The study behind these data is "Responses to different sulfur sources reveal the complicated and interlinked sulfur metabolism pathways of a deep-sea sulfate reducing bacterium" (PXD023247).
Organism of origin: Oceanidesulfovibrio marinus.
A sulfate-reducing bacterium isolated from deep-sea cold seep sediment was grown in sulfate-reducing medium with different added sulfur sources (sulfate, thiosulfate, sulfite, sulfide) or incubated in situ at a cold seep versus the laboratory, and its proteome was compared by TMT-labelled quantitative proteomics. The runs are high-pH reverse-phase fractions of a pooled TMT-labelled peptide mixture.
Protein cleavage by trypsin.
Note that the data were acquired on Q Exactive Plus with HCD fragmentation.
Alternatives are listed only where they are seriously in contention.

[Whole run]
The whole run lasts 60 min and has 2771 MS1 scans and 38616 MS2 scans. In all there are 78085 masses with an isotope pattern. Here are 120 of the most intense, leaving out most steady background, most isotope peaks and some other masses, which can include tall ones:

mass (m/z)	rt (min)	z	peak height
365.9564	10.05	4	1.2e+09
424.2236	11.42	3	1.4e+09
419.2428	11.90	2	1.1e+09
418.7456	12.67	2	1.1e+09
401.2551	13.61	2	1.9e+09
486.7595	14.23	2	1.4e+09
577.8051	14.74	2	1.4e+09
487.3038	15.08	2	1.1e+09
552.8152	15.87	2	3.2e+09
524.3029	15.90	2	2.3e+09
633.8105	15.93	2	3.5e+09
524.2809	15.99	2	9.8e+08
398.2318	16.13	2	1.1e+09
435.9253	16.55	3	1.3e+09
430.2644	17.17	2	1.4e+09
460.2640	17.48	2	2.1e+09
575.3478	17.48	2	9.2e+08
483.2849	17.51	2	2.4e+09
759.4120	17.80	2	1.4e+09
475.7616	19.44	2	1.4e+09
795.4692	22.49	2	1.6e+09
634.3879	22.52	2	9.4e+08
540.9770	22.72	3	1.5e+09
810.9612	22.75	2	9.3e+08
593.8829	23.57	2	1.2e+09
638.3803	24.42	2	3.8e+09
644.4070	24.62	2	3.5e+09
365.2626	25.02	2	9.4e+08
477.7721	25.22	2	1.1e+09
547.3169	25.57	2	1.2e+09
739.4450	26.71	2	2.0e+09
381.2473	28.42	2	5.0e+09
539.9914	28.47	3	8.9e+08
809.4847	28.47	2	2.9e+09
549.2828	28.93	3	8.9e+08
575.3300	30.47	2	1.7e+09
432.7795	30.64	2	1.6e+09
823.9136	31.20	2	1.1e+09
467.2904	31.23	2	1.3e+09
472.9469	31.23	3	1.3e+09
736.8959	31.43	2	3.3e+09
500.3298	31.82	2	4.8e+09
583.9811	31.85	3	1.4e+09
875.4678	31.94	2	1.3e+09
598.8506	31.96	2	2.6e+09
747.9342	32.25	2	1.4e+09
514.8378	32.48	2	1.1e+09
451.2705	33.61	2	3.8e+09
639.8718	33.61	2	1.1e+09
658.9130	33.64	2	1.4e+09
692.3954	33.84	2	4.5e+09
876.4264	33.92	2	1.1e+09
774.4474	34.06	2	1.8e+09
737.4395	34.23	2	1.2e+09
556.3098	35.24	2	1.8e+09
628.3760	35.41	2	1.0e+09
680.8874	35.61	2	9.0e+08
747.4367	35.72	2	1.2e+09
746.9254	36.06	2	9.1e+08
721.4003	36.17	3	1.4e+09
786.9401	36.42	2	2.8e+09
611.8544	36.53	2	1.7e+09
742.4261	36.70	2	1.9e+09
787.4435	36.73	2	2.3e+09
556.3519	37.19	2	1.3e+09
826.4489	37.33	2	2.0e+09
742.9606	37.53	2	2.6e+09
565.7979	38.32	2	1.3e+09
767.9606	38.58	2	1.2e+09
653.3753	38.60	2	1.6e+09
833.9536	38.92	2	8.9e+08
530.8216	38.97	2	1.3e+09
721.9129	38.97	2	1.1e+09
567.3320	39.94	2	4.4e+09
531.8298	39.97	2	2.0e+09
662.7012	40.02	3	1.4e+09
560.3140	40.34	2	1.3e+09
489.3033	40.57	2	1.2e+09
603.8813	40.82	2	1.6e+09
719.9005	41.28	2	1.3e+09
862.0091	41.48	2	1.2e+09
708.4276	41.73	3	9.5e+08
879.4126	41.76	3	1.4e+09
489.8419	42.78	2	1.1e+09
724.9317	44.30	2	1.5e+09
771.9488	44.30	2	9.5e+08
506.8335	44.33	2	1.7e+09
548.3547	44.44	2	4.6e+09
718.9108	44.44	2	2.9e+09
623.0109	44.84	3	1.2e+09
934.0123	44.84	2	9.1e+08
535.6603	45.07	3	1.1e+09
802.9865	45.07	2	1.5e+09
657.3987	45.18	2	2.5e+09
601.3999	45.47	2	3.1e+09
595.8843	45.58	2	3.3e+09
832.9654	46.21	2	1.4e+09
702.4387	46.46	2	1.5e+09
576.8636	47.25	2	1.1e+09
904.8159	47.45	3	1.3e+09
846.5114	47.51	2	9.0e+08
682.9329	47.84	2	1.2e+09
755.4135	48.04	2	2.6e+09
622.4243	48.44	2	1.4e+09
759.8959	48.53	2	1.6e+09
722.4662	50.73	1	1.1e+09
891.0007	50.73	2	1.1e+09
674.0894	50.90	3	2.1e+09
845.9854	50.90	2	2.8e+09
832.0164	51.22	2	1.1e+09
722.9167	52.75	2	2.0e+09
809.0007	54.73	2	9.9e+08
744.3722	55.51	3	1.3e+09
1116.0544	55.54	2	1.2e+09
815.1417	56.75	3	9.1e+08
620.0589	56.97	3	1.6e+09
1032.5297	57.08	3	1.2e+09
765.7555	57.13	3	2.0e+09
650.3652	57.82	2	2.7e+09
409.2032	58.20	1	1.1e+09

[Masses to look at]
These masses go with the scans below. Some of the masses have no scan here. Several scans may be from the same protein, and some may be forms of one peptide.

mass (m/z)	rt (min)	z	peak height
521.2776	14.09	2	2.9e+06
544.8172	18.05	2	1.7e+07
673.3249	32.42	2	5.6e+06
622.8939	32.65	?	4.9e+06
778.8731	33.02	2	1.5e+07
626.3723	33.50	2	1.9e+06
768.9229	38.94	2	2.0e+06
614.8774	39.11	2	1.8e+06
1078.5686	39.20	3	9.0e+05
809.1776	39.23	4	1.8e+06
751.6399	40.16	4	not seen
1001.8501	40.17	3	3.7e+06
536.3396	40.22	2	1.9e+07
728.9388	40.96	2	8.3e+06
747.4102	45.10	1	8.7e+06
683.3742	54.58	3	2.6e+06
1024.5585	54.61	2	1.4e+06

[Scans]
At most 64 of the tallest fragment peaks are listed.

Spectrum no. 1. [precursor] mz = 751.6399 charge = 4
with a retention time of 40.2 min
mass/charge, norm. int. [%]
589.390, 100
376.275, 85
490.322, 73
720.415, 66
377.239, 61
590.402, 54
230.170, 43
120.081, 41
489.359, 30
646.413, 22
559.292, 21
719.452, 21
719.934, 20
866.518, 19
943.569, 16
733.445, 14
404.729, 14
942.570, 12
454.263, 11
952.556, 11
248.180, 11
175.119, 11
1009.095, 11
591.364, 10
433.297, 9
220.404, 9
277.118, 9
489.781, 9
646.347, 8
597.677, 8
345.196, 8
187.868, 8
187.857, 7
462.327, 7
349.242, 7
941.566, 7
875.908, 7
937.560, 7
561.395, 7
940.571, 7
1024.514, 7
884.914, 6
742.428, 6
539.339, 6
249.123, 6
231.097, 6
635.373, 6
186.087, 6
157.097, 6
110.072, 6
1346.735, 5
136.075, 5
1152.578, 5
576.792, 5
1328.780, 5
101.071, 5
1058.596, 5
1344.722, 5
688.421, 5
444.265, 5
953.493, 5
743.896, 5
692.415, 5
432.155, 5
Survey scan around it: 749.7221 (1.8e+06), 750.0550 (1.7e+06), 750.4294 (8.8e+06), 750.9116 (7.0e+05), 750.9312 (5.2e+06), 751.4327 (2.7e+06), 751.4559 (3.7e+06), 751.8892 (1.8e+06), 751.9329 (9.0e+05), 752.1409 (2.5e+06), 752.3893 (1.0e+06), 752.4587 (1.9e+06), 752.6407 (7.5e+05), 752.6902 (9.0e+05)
Top candidate: VGGSGGGRPDLAQAGGTDASGINAAFETLK[TMT6plex] (confidence 0.90)
Peak assignments: 101.071 [imm. Q]; 120.081 [imm. F]; 157.097 [b2]; 186.087 [int AGG]; 230.170 [whole tag]; 376.275 [y1]; 489.359 [y2]; 576.792 [b13^2]; 590.402 [y3]; 719.452 [y4]; 866.518 [y5]; 875.908 [b21-18^2]; 884.914 [b21^2]; 937.560 [y6]; 1024.514 [b12]; 1152.578 [b13]

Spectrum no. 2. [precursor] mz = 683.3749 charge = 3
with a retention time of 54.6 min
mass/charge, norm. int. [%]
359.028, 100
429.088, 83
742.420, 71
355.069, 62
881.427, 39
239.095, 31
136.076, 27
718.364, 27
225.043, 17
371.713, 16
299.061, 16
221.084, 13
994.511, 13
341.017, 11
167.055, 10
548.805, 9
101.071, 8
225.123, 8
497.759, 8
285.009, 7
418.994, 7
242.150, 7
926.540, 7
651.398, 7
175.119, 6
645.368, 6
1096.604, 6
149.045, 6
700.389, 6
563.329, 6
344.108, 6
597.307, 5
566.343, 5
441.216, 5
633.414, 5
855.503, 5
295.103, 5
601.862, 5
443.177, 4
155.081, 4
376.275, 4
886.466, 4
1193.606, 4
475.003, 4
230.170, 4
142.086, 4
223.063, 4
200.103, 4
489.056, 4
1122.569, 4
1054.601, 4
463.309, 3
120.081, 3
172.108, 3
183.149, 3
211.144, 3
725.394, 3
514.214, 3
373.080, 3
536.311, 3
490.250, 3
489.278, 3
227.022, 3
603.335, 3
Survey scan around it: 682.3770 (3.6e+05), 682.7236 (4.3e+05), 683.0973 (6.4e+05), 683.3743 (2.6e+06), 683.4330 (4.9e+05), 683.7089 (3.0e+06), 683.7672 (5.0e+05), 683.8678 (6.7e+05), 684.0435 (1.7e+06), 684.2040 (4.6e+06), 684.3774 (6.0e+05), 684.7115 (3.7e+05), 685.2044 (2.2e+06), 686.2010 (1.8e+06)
Top candidate: [TMT6plex]-EMLDYLQALPGVQSVR (confidence 0.99)
Peak assignments: 101.071 [imm. Q]; 136.076 [imm. Y]; 172.108 [y3-18^2]; 175.119 [y1]; 230.170 [whole tag]; 371.713 [y7^2]; 489.278 [y4]; 490.250 [b2]; 603.335 [b3]; 645.368 [y6]; 718.364 [b4]; 725.394 [y7-17]; 742.420 [y7]; 855.503 [y8]; 881.427 [b5]; 926.540 [y9]; 994.511 [b6]; 1054.601 [y10]; 1122.569 [b7]; 1193.606 [b8]

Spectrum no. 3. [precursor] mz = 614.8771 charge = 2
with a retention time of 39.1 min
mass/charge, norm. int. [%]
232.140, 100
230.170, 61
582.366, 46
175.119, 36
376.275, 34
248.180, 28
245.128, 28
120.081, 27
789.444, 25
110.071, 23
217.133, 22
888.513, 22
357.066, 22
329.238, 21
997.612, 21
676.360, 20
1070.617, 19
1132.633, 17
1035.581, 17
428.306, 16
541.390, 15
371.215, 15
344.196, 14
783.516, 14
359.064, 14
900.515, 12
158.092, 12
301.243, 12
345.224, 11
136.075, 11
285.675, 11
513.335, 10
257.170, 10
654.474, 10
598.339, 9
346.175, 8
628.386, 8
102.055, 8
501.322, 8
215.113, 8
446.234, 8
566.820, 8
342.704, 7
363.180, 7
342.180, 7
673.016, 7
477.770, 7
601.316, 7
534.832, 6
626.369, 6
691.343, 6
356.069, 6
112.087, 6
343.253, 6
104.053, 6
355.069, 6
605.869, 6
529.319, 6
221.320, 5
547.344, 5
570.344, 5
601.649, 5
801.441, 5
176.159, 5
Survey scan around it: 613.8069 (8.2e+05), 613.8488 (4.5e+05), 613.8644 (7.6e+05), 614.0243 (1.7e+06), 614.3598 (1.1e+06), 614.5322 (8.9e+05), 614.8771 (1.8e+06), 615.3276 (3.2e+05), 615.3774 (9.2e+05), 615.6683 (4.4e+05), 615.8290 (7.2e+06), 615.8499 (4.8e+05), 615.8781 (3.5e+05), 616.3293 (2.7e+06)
Top candidate: [TMT6plex]-VVIIEVDGR (confidence 0.99)
Peak assignments: 102.055 [imm. E]; 112.087 [imm. R-17]; 158.092 [y1-17]; 175.119 [y1]; 215.113 [y2-17]; 230.170 [whole tag]; 232.140 [y2]; 301.243 [a1]; 329.238 [b1]; 428.306 [b2]; 446.234 [y4]; 541.390 [b3]; 605.869 [prec-18^2]; 654.474 [b4]; 783.516 [b5]; 801.441 [y7]; 900.515 [y8]; 997.612 [b7]

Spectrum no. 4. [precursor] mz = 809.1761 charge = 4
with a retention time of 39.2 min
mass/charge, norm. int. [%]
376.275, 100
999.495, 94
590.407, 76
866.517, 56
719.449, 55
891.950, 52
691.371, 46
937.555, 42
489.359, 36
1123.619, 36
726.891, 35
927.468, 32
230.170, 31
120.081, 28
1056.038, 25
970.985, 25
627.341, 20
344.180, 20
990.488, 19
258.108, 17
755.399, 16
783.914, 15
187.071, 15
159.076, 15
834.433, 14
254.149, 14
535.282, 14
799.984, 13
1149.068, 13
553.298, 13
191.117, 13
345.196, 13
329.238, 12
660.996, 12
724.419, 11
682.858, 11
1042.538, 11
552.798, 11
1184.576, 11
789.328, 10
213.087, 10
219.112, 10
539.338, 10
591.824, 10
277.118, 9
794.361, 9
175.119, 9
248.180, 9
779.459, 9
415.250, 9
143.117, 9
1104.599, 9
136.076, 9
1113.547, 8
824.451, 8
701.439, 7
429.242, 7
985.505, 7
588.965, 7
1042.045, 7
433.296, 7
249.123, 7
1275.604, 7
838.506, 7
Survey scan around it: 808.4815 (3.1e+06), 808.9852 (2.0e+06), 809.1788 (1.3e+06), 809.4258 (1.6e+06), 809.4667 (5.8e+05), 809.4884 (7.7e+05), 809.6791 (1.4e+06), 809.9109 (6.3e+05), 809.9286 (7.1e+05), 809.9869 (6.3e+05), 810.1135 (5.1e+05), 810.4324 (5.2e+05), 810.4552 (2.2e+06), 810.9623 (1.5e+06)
Relative to scan 1, the neutral mass is about 230.14 Da heavier. The peaks in common include scan 1's y1, y2, y3, y4, y5 and y6.
Top candidate: [TMT6plex]-VGGSGGGRPDLAQAGGTDASGIN[Deamidated]AAFETLK[TMT6plex] (confidence 0.98)
Peak assignments: 120.081 [imm. F]; 159.076 [int GT]; 187.071 [int DA]; 191.117 [int AF-28]; 213.087 [int PD]; 219.112 [int AF]; 230.170 [whole tag]; 249.123 [int FE-28]; 258.108 [int N[Deamidated]AA]; 277.118 [int FE]; 329.238 [b1]; 344.180 [int ETL]; 376.275 [y1]; 429.242 [b8^2]; 489.359 [y2]; 535.282 [b10^2]; 590.407 [y3]; 591.824 [b11^2]; 627.341 [b12^2]; 682.858 [b13-17^2]; 691.371 [b13^2]; 701.439 [y4-18]; 719.449 [y4]; 726.891 [b14^2]; 755.399 [b15^2]; 783.914 [b16^2]; 834.433 [b17^2]; 866.517 [y5]; 891.950 [b18^2]; 927.468 [b19^2]; 937.555 [y6]; 970.985 [b20^2]; 990.488 [b21-18^2]; 999.495 [b21^2]; 1056.038 [b22^2]; 1113.547 [b23^2]; 1123.619 [y8]; 1149.068 [b24^2]; 1184.576 [b25^2]

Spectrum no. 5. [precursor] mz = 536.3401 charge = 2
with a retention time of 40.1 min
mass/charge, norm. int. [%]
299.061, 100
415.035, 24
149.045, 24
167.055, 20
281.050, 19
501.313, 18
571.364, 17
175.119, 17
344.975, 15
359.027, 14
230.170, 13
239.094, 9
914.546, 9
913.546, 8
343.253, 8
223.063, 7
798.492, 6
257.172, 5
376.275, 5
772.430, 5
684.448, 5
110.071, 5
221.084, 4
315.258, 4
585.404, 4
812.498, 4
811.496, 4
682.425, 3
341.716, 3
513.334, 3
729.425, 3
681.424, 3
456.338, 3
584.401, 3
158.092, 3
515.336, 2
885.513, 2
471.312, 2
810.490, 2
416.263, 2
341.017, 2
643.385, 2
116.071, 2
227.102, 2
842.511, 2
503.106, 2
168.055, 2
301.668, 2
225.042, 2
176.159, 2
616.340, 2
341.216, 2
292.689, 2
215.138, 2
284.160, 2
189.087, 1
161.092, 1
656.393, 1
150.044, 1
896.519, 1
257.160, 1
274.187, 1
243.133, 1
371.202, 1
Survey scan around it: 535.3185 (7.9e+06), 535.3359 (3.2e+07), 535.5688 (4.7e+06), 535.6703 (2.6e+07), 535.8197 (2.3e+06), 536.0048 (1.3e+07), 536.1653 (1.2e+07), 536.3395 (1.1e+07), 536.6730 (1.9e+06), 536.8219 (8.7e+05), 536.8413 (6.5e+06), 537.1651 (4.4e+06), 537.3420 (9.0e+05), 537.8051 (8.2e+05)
Top candidate: [TMT6plex]-LIDLNVR (confidence 0.99)
Peak assignments: 158.092 [y1-17]; 175.119 [y1]; 230.170 [whole tag]; 257.160 [y2-17]; 274.187 [y2]; 315.258 [a1]; 343.253 [b1]; 371.202 [y3-17]; 456.338 [b2]; 501.313 [y4]; 571.364 [b3]; 616.340 [y5]; 684.448 [b4]; 729.425 [y6]; 798.492 [b5]

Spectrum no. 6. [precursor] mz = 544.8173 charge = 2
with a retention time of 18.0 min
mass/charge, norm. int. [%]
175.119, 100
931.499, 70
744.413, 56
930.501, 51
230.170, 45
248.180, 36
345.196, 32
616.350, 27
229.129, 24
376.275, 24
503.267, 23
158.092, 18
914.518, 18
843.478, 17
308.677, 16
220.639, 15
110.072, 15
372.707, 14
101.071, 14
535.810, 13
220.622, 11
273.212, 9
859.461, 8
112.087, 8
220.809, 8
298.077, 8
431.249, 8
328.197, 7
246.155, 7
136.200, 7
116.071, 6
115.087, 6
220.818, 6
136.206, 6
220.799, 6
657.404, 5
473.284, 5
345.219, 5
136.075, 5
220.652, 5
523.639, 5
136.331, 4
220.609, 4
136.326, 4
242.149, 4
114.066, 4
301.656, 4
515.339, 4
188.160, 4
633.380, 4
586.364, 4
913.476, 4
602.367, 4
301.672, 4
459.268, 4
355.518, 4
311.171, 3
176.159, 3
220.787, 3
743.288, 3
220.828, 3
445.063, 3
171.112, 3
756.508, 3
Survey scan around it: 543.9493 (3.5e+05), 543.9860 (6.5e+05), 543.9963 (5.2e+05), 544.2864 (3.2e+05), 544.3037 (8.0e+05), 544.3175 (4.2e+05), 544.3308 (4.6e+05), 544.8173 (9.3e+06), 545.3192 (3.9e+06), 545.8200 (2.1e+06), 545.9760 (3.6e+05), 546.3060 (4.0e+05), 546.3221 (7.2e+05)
Top candidate: [TMT6plex]-DSALQVAR (confidence 0.99)
Peak assignments: 101.071 [imm. Q]; 112.087 [imm. R-17]; 158.092 [y1-17]; 171.112 [int VA]; 175.119 [y1]; 229.129 [y2-17]; 230.170 [whole tag]; 242.149 [int LQ]; 246.155 [y2]; 328.197 [y3-17]; 345.196 [b1]; 345.219 [y3]; 473.284 [y4]; 503.267 [b3]; 535.810 [prec-18^2]; 586.364 [y5]; 616.350 [b4]; 657.404 [y6]; 744.413 [b5]; 843.478 [b6]; 914.518 [b7]

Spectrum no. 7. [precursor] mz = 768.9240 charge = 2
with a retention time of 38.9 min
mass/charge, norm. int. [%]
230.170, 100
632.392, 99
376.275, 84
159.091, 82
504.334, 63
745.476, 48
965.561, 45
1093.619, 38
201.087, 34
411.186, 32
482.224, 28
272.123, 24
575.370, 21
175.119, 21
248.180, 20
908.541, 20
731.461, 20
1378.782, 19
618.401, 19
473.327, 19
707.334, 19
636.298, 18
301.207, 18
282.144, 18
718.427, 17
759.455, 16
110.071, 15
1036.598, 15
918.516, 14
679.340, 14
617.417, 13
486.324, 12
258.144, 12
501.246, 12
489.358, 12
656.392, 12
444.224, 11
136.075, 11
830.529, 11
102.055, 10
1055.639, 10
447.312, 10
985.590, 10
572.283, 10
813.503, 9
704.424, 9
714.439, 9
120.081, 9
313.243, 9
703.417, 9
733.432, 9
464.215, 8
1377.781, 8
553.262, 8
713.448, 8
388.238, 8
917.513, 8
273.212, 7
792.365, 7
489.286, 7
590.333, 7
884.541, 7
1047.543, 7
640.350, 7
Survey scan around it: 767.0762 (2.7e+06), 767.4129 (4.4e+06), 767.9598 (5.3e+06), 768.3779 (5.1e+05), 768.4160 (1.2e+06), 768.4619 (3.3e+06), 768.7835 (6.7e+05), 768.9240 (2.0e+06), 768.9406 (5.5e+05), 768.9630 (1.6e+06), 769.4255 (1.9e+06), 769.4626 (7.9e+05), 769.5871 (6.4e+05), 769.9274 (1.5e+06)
Top candidate: SGLWGAGYLGAQK[TMT6plex] (confidence 0.99)
Peak assignments: 136.075 [imm. Y]; 159.091 [imm. W]; 230.170 [whole tag]; 258.144 [b3]; 376.275 [y1]; 444.224 [b4]; 486.324 [y2-18]; 501.246 [b5]; 504.334 [y2]; 572.283 [b6]; 575.370 [y3]; 632.392 [y4]; 640.350 [y10^2]; 745.476 [y5]; 792.365 [b8]; 908.541 [y6]; 965.561 [y7]; 1036.598 [y8]; 1093.619 [y9]

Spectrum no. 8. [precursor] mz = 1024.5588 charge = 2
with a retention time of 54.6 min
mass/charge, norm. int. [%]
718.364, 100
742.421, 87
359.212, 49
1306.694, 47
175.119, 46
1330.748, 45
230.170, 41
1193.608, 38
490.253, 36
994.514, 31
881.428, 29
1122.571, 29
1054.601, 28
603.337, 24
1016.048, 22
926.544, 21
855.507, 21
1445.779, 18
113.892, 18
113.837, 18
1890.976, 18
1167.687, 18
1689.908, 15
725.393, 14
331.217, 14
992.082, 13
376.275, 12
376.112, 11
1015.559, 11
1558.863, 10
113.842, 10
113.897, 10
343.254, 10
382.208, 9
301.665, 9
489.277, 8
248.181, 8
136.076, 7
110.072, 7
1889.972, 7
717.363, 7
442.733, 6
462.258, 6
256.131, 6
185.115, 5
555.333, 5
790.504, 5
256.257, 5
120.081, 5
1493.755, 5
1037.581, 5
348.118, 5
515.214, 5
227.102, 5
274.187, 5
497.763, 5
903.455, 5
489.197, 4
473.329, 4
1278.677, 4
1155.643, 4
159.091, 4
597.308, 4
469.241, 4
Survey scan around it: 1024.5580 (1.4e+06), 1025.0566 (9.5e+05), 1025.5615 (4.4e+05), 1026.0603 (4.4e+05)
Same neutral mass as scan 2, in a different charge state and at about the same time. Recurring here: that scan's b7, b8, y1, y4, y7, y8, y9 and y10.
Top candidate: [TMT6plex]-EMLDYLQALPGVQSVR (confidence 0.99)
Peak assignments: 136.076 [imm. Y]; 175.119 [y1]; 230.170 [whole tag]; 274.187 [y2]; 331.217 [a1]; 359.212 [b1]; 382.208 [int PGVQ]; 462.258 [a2]; 469.241 [int PGVQS]; 489.277 [y4]; 490.253 [b2]; 603.337 [b3]; 718.364 [b4]; 725.393 [y7-17]; 742.421 [y7]; 855.507 [y8]; 881.428 [b5]; 926.544 [y9]; 994.514 [b6]; 1015.559 [prec-18^2]; 1016.048 [prec-17^2]; 1037.581 [y10-17]; 1054.601 [y10]; 1122.571 [b7]; 1167.687 [y11]; 1193.608 [b8]; 1306.694 [b9]; 1330.748 [y12]; 1445.779 [y13]; 1558.863 [y14]; 1689.908 [y15]

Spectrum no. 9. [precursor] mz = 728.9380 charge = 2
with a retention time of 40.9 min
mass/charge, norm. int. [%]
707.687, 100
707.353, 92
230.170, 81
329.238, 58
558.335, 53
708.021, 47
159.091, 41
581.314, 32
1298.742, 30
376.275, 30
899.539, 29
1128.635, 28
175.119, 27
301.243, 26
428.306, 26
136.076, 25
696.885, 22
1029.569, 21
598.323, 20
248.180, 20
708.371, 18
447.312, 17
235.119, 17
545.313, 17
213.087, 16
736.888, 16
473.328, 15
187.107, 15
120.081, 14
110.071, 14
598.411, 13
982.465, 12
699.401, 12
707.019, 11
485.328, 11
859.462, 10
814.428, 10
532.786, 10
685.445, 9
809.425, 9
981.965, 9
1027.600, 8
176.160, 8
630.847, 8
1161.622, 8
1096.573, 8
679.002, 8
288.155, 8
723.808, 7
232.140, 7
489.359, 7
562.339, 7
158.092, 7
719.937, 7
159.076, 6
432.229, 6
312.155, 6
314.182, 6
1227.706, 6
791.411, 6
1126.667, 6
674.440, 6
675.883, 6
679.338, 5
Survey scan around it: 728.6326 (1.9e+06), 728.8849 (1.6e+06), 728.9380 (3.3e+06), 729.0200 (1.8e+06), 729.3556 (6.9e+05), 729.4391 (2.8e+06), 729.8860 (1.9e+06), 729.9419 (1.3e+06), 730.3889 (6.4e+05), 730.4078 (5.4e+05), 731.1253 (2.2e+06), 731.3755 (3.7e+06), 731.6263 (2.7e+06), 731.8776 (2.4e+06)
Top candidate: [TMT6plex]-VVGLSVDQVVGR (confidence 0.99)
Peak assignments: 158.092 [y1-17]; 175.119 [y1]; 230.170 [whole tag]; 232.140 [y2]; 301.243 [a1]; 314.182 [y3-17]; 329.238 [b1]; 428.306 [b2]; 485.328 [b3]; 558.335 [y5]; 598.411 [b4]; 685.445 [b5]; 719.937 [prec-18^2]; 859.462 [y8]; 899.539 [b7]; 1027.600 [b8]; 1029.569 [y10]; 1126.667 [b9]; 1128.635 [y11]

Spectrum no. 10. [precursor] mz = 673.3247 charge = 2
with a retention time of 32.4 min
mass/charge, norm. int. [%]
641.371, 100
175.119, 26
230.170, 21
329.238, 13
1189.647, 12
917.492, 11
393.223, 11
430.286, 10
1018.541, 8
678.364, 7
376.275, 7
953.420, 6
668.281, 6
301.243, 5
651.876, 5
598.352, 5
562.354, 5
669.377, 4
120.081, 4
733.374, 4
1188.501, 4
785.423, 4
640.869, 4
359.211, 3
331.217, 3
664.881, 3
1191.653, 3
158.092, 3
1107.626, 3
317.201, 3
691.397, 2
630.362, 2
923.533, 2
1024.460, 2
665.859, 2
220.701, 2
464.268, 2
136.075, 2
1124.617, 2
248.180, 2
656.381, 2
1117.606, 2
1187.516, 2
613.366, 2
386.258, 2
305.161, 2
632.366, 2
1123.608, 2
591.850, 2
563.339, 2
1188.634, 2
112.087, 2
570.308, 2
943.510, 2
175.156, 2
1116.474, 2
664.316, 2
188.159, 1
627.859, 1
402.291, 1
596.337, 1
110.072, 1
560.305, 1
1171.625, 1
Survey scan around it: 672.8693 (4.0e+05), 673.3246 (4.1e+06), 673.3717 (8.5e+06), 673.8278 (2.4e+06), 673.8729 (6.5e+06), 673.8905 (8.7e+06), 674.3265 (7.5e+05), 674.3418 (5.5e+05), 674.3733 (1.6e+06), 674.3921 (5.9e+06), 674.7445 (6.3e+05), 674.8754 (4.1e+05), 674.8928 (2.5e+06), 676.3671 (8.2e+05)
Top candidate: [TMT6plex]-SFVDC[Carbamidomethyl]DAFR (confidence 0.99)
Peak assignments: 112.087 [imm. R-17]; 120.081 [imm. F]; 158.092 [y1-17]; 175.119 [y1]; 230.170 [whole tag]; 305.161 [y2-17]; 317.201 [b1]; 393.223 [y3]; 464.268 [b2]; 563.339 [b3]; 664.316 [prec-18^2]; 668.281 [y5]; 678.364 [b4]; 953.420 [b6]; 1024.460 [b7]

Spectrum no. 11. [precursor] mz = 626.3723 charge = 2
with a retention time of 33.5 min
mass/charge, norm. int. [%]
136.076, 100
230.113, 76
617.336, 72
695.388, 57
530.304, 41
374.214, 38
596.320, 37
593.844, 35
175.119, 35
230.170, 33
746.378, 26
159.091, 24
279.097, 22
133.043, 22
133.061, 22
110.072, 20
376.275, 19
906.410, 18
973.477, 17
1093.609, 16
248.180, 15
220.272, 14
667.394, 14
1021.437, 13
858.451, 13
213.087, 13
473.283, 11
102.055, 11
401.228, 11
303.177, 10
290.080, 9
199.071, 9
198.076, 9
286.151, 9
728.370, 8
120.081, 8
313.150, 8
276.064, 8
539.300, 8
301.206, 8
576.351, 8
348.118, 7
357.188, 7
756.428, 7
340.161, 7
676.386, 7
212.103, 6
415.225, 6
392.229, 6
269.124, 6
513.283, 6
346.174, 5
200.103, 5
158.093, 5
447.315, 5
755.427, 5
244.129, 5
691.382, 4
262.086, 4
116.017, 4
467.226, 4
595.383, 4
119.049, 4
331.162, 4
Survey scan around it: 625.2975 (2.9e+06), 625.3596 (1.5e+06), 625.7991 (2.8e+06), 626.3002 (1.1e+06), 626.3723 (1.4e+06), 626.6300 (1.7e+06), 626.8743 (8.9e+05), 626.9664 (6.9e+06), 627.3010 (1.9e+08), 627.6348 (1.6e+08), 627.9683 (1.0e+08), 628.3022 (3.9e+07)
Top candidate: [TMT6plex]-AFLDEAK[TMT6plex] (confidence 0.90)
Peak assignments: 102.055 [imm. E]; 120.081 [imm. F]; 230.170 [whole tag]; 301.206 [b1]; 376.275 [y1]; 447.315 [y2]; 576.351 [y3]; 676.386 [b4]; 691.382 [y4]; 858.451 [b6-18]
Likely also present: [TMT6plex]-YFGVYDC[Carbamidomethyl]ESGVAQR [z=3] - 175.119 [y1]; 303.177 [y2]; 374.214 [y3]; 473.283 [y4]; 530.304 [y5]; 617.336 [y6]; 746.378 [y7]; 906.410 [y8]; 1021.437 [y9]

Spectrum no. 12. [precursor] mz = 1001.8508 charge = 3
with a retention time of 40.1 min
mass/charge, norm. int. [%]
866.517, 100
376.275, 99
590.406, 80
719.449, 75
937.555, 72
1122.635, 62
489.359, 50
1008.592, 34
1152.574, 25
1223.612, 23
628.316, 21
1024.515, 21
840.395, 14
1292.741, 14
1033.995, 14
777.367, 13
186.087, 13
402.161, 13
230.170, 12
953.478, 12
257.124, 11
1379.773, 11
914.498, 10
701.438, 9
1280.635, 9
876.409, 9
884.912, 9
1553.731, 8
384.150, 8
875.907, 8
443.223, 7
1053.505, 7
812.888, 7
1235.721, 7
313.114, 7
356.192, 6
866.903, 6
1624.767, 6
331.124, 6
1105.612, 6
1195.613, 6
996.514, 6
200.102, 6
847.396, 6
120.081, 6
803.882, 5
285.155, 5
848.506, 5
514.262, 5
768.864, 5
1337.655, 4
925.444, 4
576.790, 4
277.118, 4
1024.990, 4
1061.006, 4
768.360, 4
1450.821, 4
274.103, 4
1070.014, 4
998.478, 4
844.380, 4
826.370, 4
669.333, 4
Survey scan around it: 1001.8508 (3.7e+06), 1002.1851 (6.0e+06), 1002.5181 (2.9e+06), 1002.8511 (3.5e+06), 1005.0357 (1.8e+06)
The same neutral mass as scan 1, at another charge and at about the same time. Recurring here: scan 1's b13^2, b21^2, y1, y2, y3, y4, y5 and y6.
Top candidate: VGGSGGGRPDLAQAGGTDASGINAAFETLK[TMT6plex] (confidence 0.99)
Peak assignments: 120.081 [imm. F]; 186.087 [int NA]; 200.102 [int AQ]; 230.170 [whole tag]; 257.124 [int QAG]; 274.103 [int GTD]; 277.118 [int FE]; 285.155 [int GIN]; 331.124 [int GGTD]; 356.192 [int GINA]; 376.275 [y1]; 489.359 [y2]; 576.790 [b13^2]; 590.406 [y3]; 628.316 [b8]; 669.333 [b16^2]; 701.438 [y4-18]; 719.449 [y4]; 768.360 [b18-18^2]; 768.864 [b18-18^2 13C]; 777.367 [b18^2]; 803.882 [b19-18^2]; 812.888 [b19^2]; 840.395 [b10]; 847.396 [b20-18^2]; 848.506 [y5-18]; 866.517 [y5]; 875.907 [b21-18^2]; 876.409 [b21-18^2 13C]; 884.912 [b21^2]; 937.555 [y6]; 953.478 [b11]; 998.478 [b23^2]; 1008.592 [y7]; 1024.515 [b12]; 1024.990 [b24-18^2]; 1033.995 [b24^2]; 1061.006 [b25-17^2]; 1105.612 [y8-17]; 1122.635 [y8]; 1152.574 [b13]; 1195.613 [a14]; 1223.612 [b14]; 1235.721 [y9]; 1280.635 [b15]; 1292.741 [y10]; 1337.655 [b16]; 1379.773 [y11]; 1450.821 [y12]; 1553.731 [b18]; 1624.767 [b19]

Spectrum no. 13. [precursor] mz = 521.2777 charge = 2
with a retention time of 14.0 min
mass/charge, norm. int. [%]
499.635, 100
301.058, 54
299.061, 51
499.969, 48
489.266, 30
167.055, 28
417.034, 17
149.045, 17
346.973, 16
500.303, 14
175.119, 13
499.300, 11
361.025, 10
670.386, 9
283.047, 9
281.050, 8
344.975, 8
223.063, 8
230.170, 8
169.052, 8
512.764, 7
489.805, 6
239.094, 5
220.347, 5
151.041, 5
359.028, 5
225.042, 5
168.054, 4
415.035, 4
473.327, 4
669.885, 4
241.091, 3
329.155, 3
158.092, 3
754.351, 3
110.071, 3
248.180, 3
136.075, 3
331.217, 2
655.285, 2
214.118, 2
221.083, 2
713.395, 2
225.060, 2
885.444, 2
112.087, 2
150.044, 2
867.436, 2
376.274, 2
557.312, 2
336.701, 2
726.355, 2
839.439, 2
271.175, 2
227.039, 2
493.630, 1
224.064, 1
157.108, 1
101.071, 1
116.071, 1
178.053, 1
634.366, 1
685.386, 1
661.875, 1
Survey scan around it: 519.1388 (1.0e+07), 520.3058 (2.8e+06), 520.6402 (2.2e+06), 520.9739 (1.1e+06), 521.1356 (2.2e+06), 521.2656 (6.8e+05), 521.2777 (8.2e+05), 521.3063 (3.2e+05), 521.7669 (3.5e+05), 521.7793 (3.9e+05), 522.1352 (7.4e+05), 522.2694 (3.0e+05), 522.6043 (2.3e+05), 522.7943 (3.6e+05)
Top candidate: none found

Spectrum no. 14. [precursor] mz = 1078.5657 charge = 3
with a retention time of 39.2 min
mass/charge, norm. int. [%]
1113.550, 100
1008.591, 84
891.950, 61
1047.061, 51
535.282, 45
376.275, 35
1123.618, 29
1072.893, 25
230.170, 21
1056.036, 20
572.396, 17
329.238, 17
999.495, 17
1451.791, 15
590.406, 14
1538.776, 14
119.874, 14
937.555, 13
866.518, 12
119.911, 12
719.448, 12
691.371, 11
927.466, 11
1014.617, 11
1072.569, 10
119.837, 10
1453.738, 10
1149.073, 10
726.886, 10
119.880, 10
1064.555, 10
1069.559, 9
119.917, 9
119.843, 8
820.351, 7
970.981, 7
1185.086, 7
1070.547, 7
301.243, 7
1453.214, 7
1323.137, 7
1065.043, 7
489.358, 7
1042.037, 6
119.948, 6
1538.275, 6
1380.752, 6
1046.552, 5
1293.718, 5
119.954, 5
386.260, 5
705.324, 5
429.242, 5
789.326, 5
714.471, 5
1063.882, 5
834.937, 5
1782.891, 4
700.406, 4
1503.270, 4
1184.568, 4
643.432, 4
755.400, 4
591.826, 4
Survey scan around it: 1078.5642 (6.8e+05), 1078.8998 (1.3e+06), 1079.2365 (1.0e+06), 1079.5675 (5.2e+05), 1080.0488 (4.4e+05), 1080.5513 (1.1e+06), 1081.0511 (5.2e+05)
The same neutral mass as scan 4, at another charge and at about the same time. The peaks in common include scan 4's b24^2, y1, y2, y3, y4, y5, y6 and y8.
Top candidate: [TMT6plex]-VGGSGGGRPDLAQAGGTDASGIN[Deamidated]AAFETLK[TMT6plex] (confidence 0.99)
Peak assignments: 230.170 [whole tag]; 301.243 [a1]; 329.238 [b1]; 376.275 [y1]; 386.260 [b2]; 429.242 [b8^2]; 489.358 [y2]; 535.282 [b10^2]; 572.396 [y3-18]; 590.406 [y3]; 591.826 [b11^2]; 691.371 [b13^2]; 719.448 [y4]; 726.886 [b14^2]; 755.400 [b15^2]; 866.518 [y5]; 891.950 [b18^2]; 927.466 [b19^2]; 937.555 [y6]; 970.981 [b20^2]; 999.495 [b21^2]; 1008.591 [y7]; 1056.036 [b22^2]; 1069.559 [b10]; 1072.569 [prec-18^3]; 1072.893 [prec-17^3]; 1113.550 [b23^2]; 1123.618 [y8]; 1149.073 [b24^2]; 1293.718 [y10]; 1380.752 [y11]; 1451.791 [y12]; 1453.214 [y29^2]; 1782.891 [b18]

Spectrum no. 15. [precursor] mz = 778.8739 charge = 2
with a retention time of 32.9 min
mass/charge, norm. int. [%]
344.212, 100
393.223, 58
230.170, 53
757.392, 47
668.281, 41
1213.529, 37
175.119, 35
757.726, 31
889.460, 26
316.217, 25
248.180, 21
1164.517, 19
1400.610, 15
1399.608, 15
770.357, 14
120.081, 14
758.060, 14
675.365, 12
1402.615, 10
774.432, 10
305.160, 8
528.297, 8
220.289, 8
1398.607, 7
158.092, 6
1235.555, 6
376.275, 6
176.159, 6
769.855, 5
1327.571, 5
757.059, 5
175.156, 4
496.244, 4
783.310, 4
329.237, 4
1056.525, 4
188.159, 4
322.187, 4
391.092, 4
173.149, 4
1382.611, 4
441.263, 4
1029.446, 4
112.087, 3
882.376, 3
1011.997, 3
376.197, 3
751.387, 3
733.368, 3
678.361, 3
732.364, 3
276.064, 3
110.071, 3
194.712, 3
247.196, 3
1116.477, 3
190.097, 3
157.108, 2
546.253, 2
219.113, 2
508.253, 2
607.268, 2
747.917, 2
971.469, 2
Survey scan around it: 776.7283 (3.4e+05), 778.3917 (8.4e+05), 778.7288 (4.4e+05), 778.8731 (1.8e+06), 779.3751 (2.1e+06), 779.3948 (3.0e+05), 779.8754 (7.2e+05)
Compared with scan 10, the neutral mass is about 211.10 Da heavier. Recurring here: scan 10's y1, y3 and y5. Shifted by that mass: that scan's b1 to 528.297 (b3 here), b2 to 675.365 (b4 here), b3 to 774.432 (b5 here), b4 to 889.460 (b6 here), b6 to 1164.517 (b8 here).
Top candidate: [TMT6plex]-NPSFVDC[Carbamidomethyl]DAFR (confidence 0.99)
Peak assignments: 112.087 [imm. R-17]; 120.081 [imm. F]; 157.108 [y1-18]; 158.092 [y1-17]; 175.119 [y1]; 219.113 [int AF]; 230.170 [whole tag]; 276.064 [int DC[Carbamidomethyl]]; 305.160 [y2-17]; 316.217 [a1]; 322.187 [y2]; 344.212 [b1]; 376.197 [y3-17]; 391.092 [int DC[Carbamidomethyl]D]; 393.223 [y3]; 441.263 [b2]; 508.253 [y4]; 528.297 [b3]; 546.253 [int PSFVD]; 607.268 [y10^2]; 668.281 [y5]; 675.365 [b4]; 770.357 [prec-17^2]; 774.432 [b5]; 783.310 [y6]; 882.376 [y7]; 889.460 [b6]; 1029.446 [y8]; 1116.477 [y9]; 1164.517 [b8]; 1213.529 [y10]; 1235.555 [b9]; 1382.611 [b10]

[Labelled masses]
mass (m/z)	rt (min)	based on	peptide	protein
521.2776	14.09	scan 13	not assigned	-
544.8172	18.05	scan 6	[TMT6plex]-DSALQVAR	B12-binding domain-containing radical SAM protein (A0A6P1ZDG2)
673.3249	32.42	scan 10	[TMT6plex]-SFVDC[Carbamidomethyl]DAFR	Glucokinase (A0ABX6NLY6)
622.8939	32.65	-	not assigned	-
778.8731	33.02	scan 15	[TMT6plex]-NPSFVDC[Carbamidomethyl]DAFR	Glucokinase (A0ABX6NLY6)
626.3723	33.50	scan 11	[TMT6plex]-AFLDEAK[TMT6plex]	Chemotaxis protein CheA (A0A6P1ZHJ7)
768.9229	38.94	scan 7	SGLWGAGYLGAQK[TMT6plex]	Glucokinase (A0ABX6NLY6)
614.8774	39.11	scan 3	[TMT6plex]-VVIIEVDGR	Chemotaxis protein CheA (A0A6P1ZHJ7)
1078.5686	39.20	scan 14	[TMT6plex]-VGGSGGGRPDLAQAGGTDASGIN[Deamidated]AAFETLK[TMT6plex]	alaS
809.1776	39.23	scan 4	[TMT6plex]-VGGSGGGRPDLAQAGGTDASGIN[Deamidated]AAFETLK[TMT6plex]	alaS
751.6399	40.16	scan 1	VGGSGGGRPDLAQAGGTDASGINAAFETLK[TMT6plex]	alaS
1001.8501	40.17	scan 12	VGGSGGGRPDLAQAGGTDASGINAAFETLK[TMT6plex]	alaS
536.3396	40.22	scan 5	[TMT6plex]-LIDLNVR	B12-binding domain-containing radical SAM protein (A0A6P1ZDG2)
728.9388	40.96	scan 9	[TMT6plex]-VVGLSVDQVVGR	Chemotaxis protein CheA (A0A6P1ZHJ7)
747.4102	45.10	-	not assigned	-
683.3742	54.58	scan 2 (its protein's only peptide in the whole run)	[TMT6plex]-EMLDYLQALPGVQSVR	Cell division protein FtsX (A0A6P1ZL58) (rests on one peptide)
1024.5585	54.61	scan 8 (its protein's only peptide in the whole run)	[TMT6plex]-EMLDYLQALPGVQSVR	Cell division protein FtsX (A0A6P1ZL58) (rests on one peptide)

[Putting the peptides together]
- Scans 3, 9 and 11: 3 peptides of Chemotaxis protein CheA (DQK91_11015, A0A6P1ZHJ7). These scans cover residues 10-16 and 620-640 of its 697 residues.
- Scans 5 and 6: 2 peptides of B12-binding domain-containing radical SAM protein (DQK91_16255, A0A6P1ZDG2). These scans cover residues 50-56 and 79-86 of its 512 residues.
- Scans 7, 10 and 15: 3 peptides of Glucokinase (E8L03_18150, A0ABX6NLY6). These scans cover residues 263-273 and 299-311 of its 316 residues.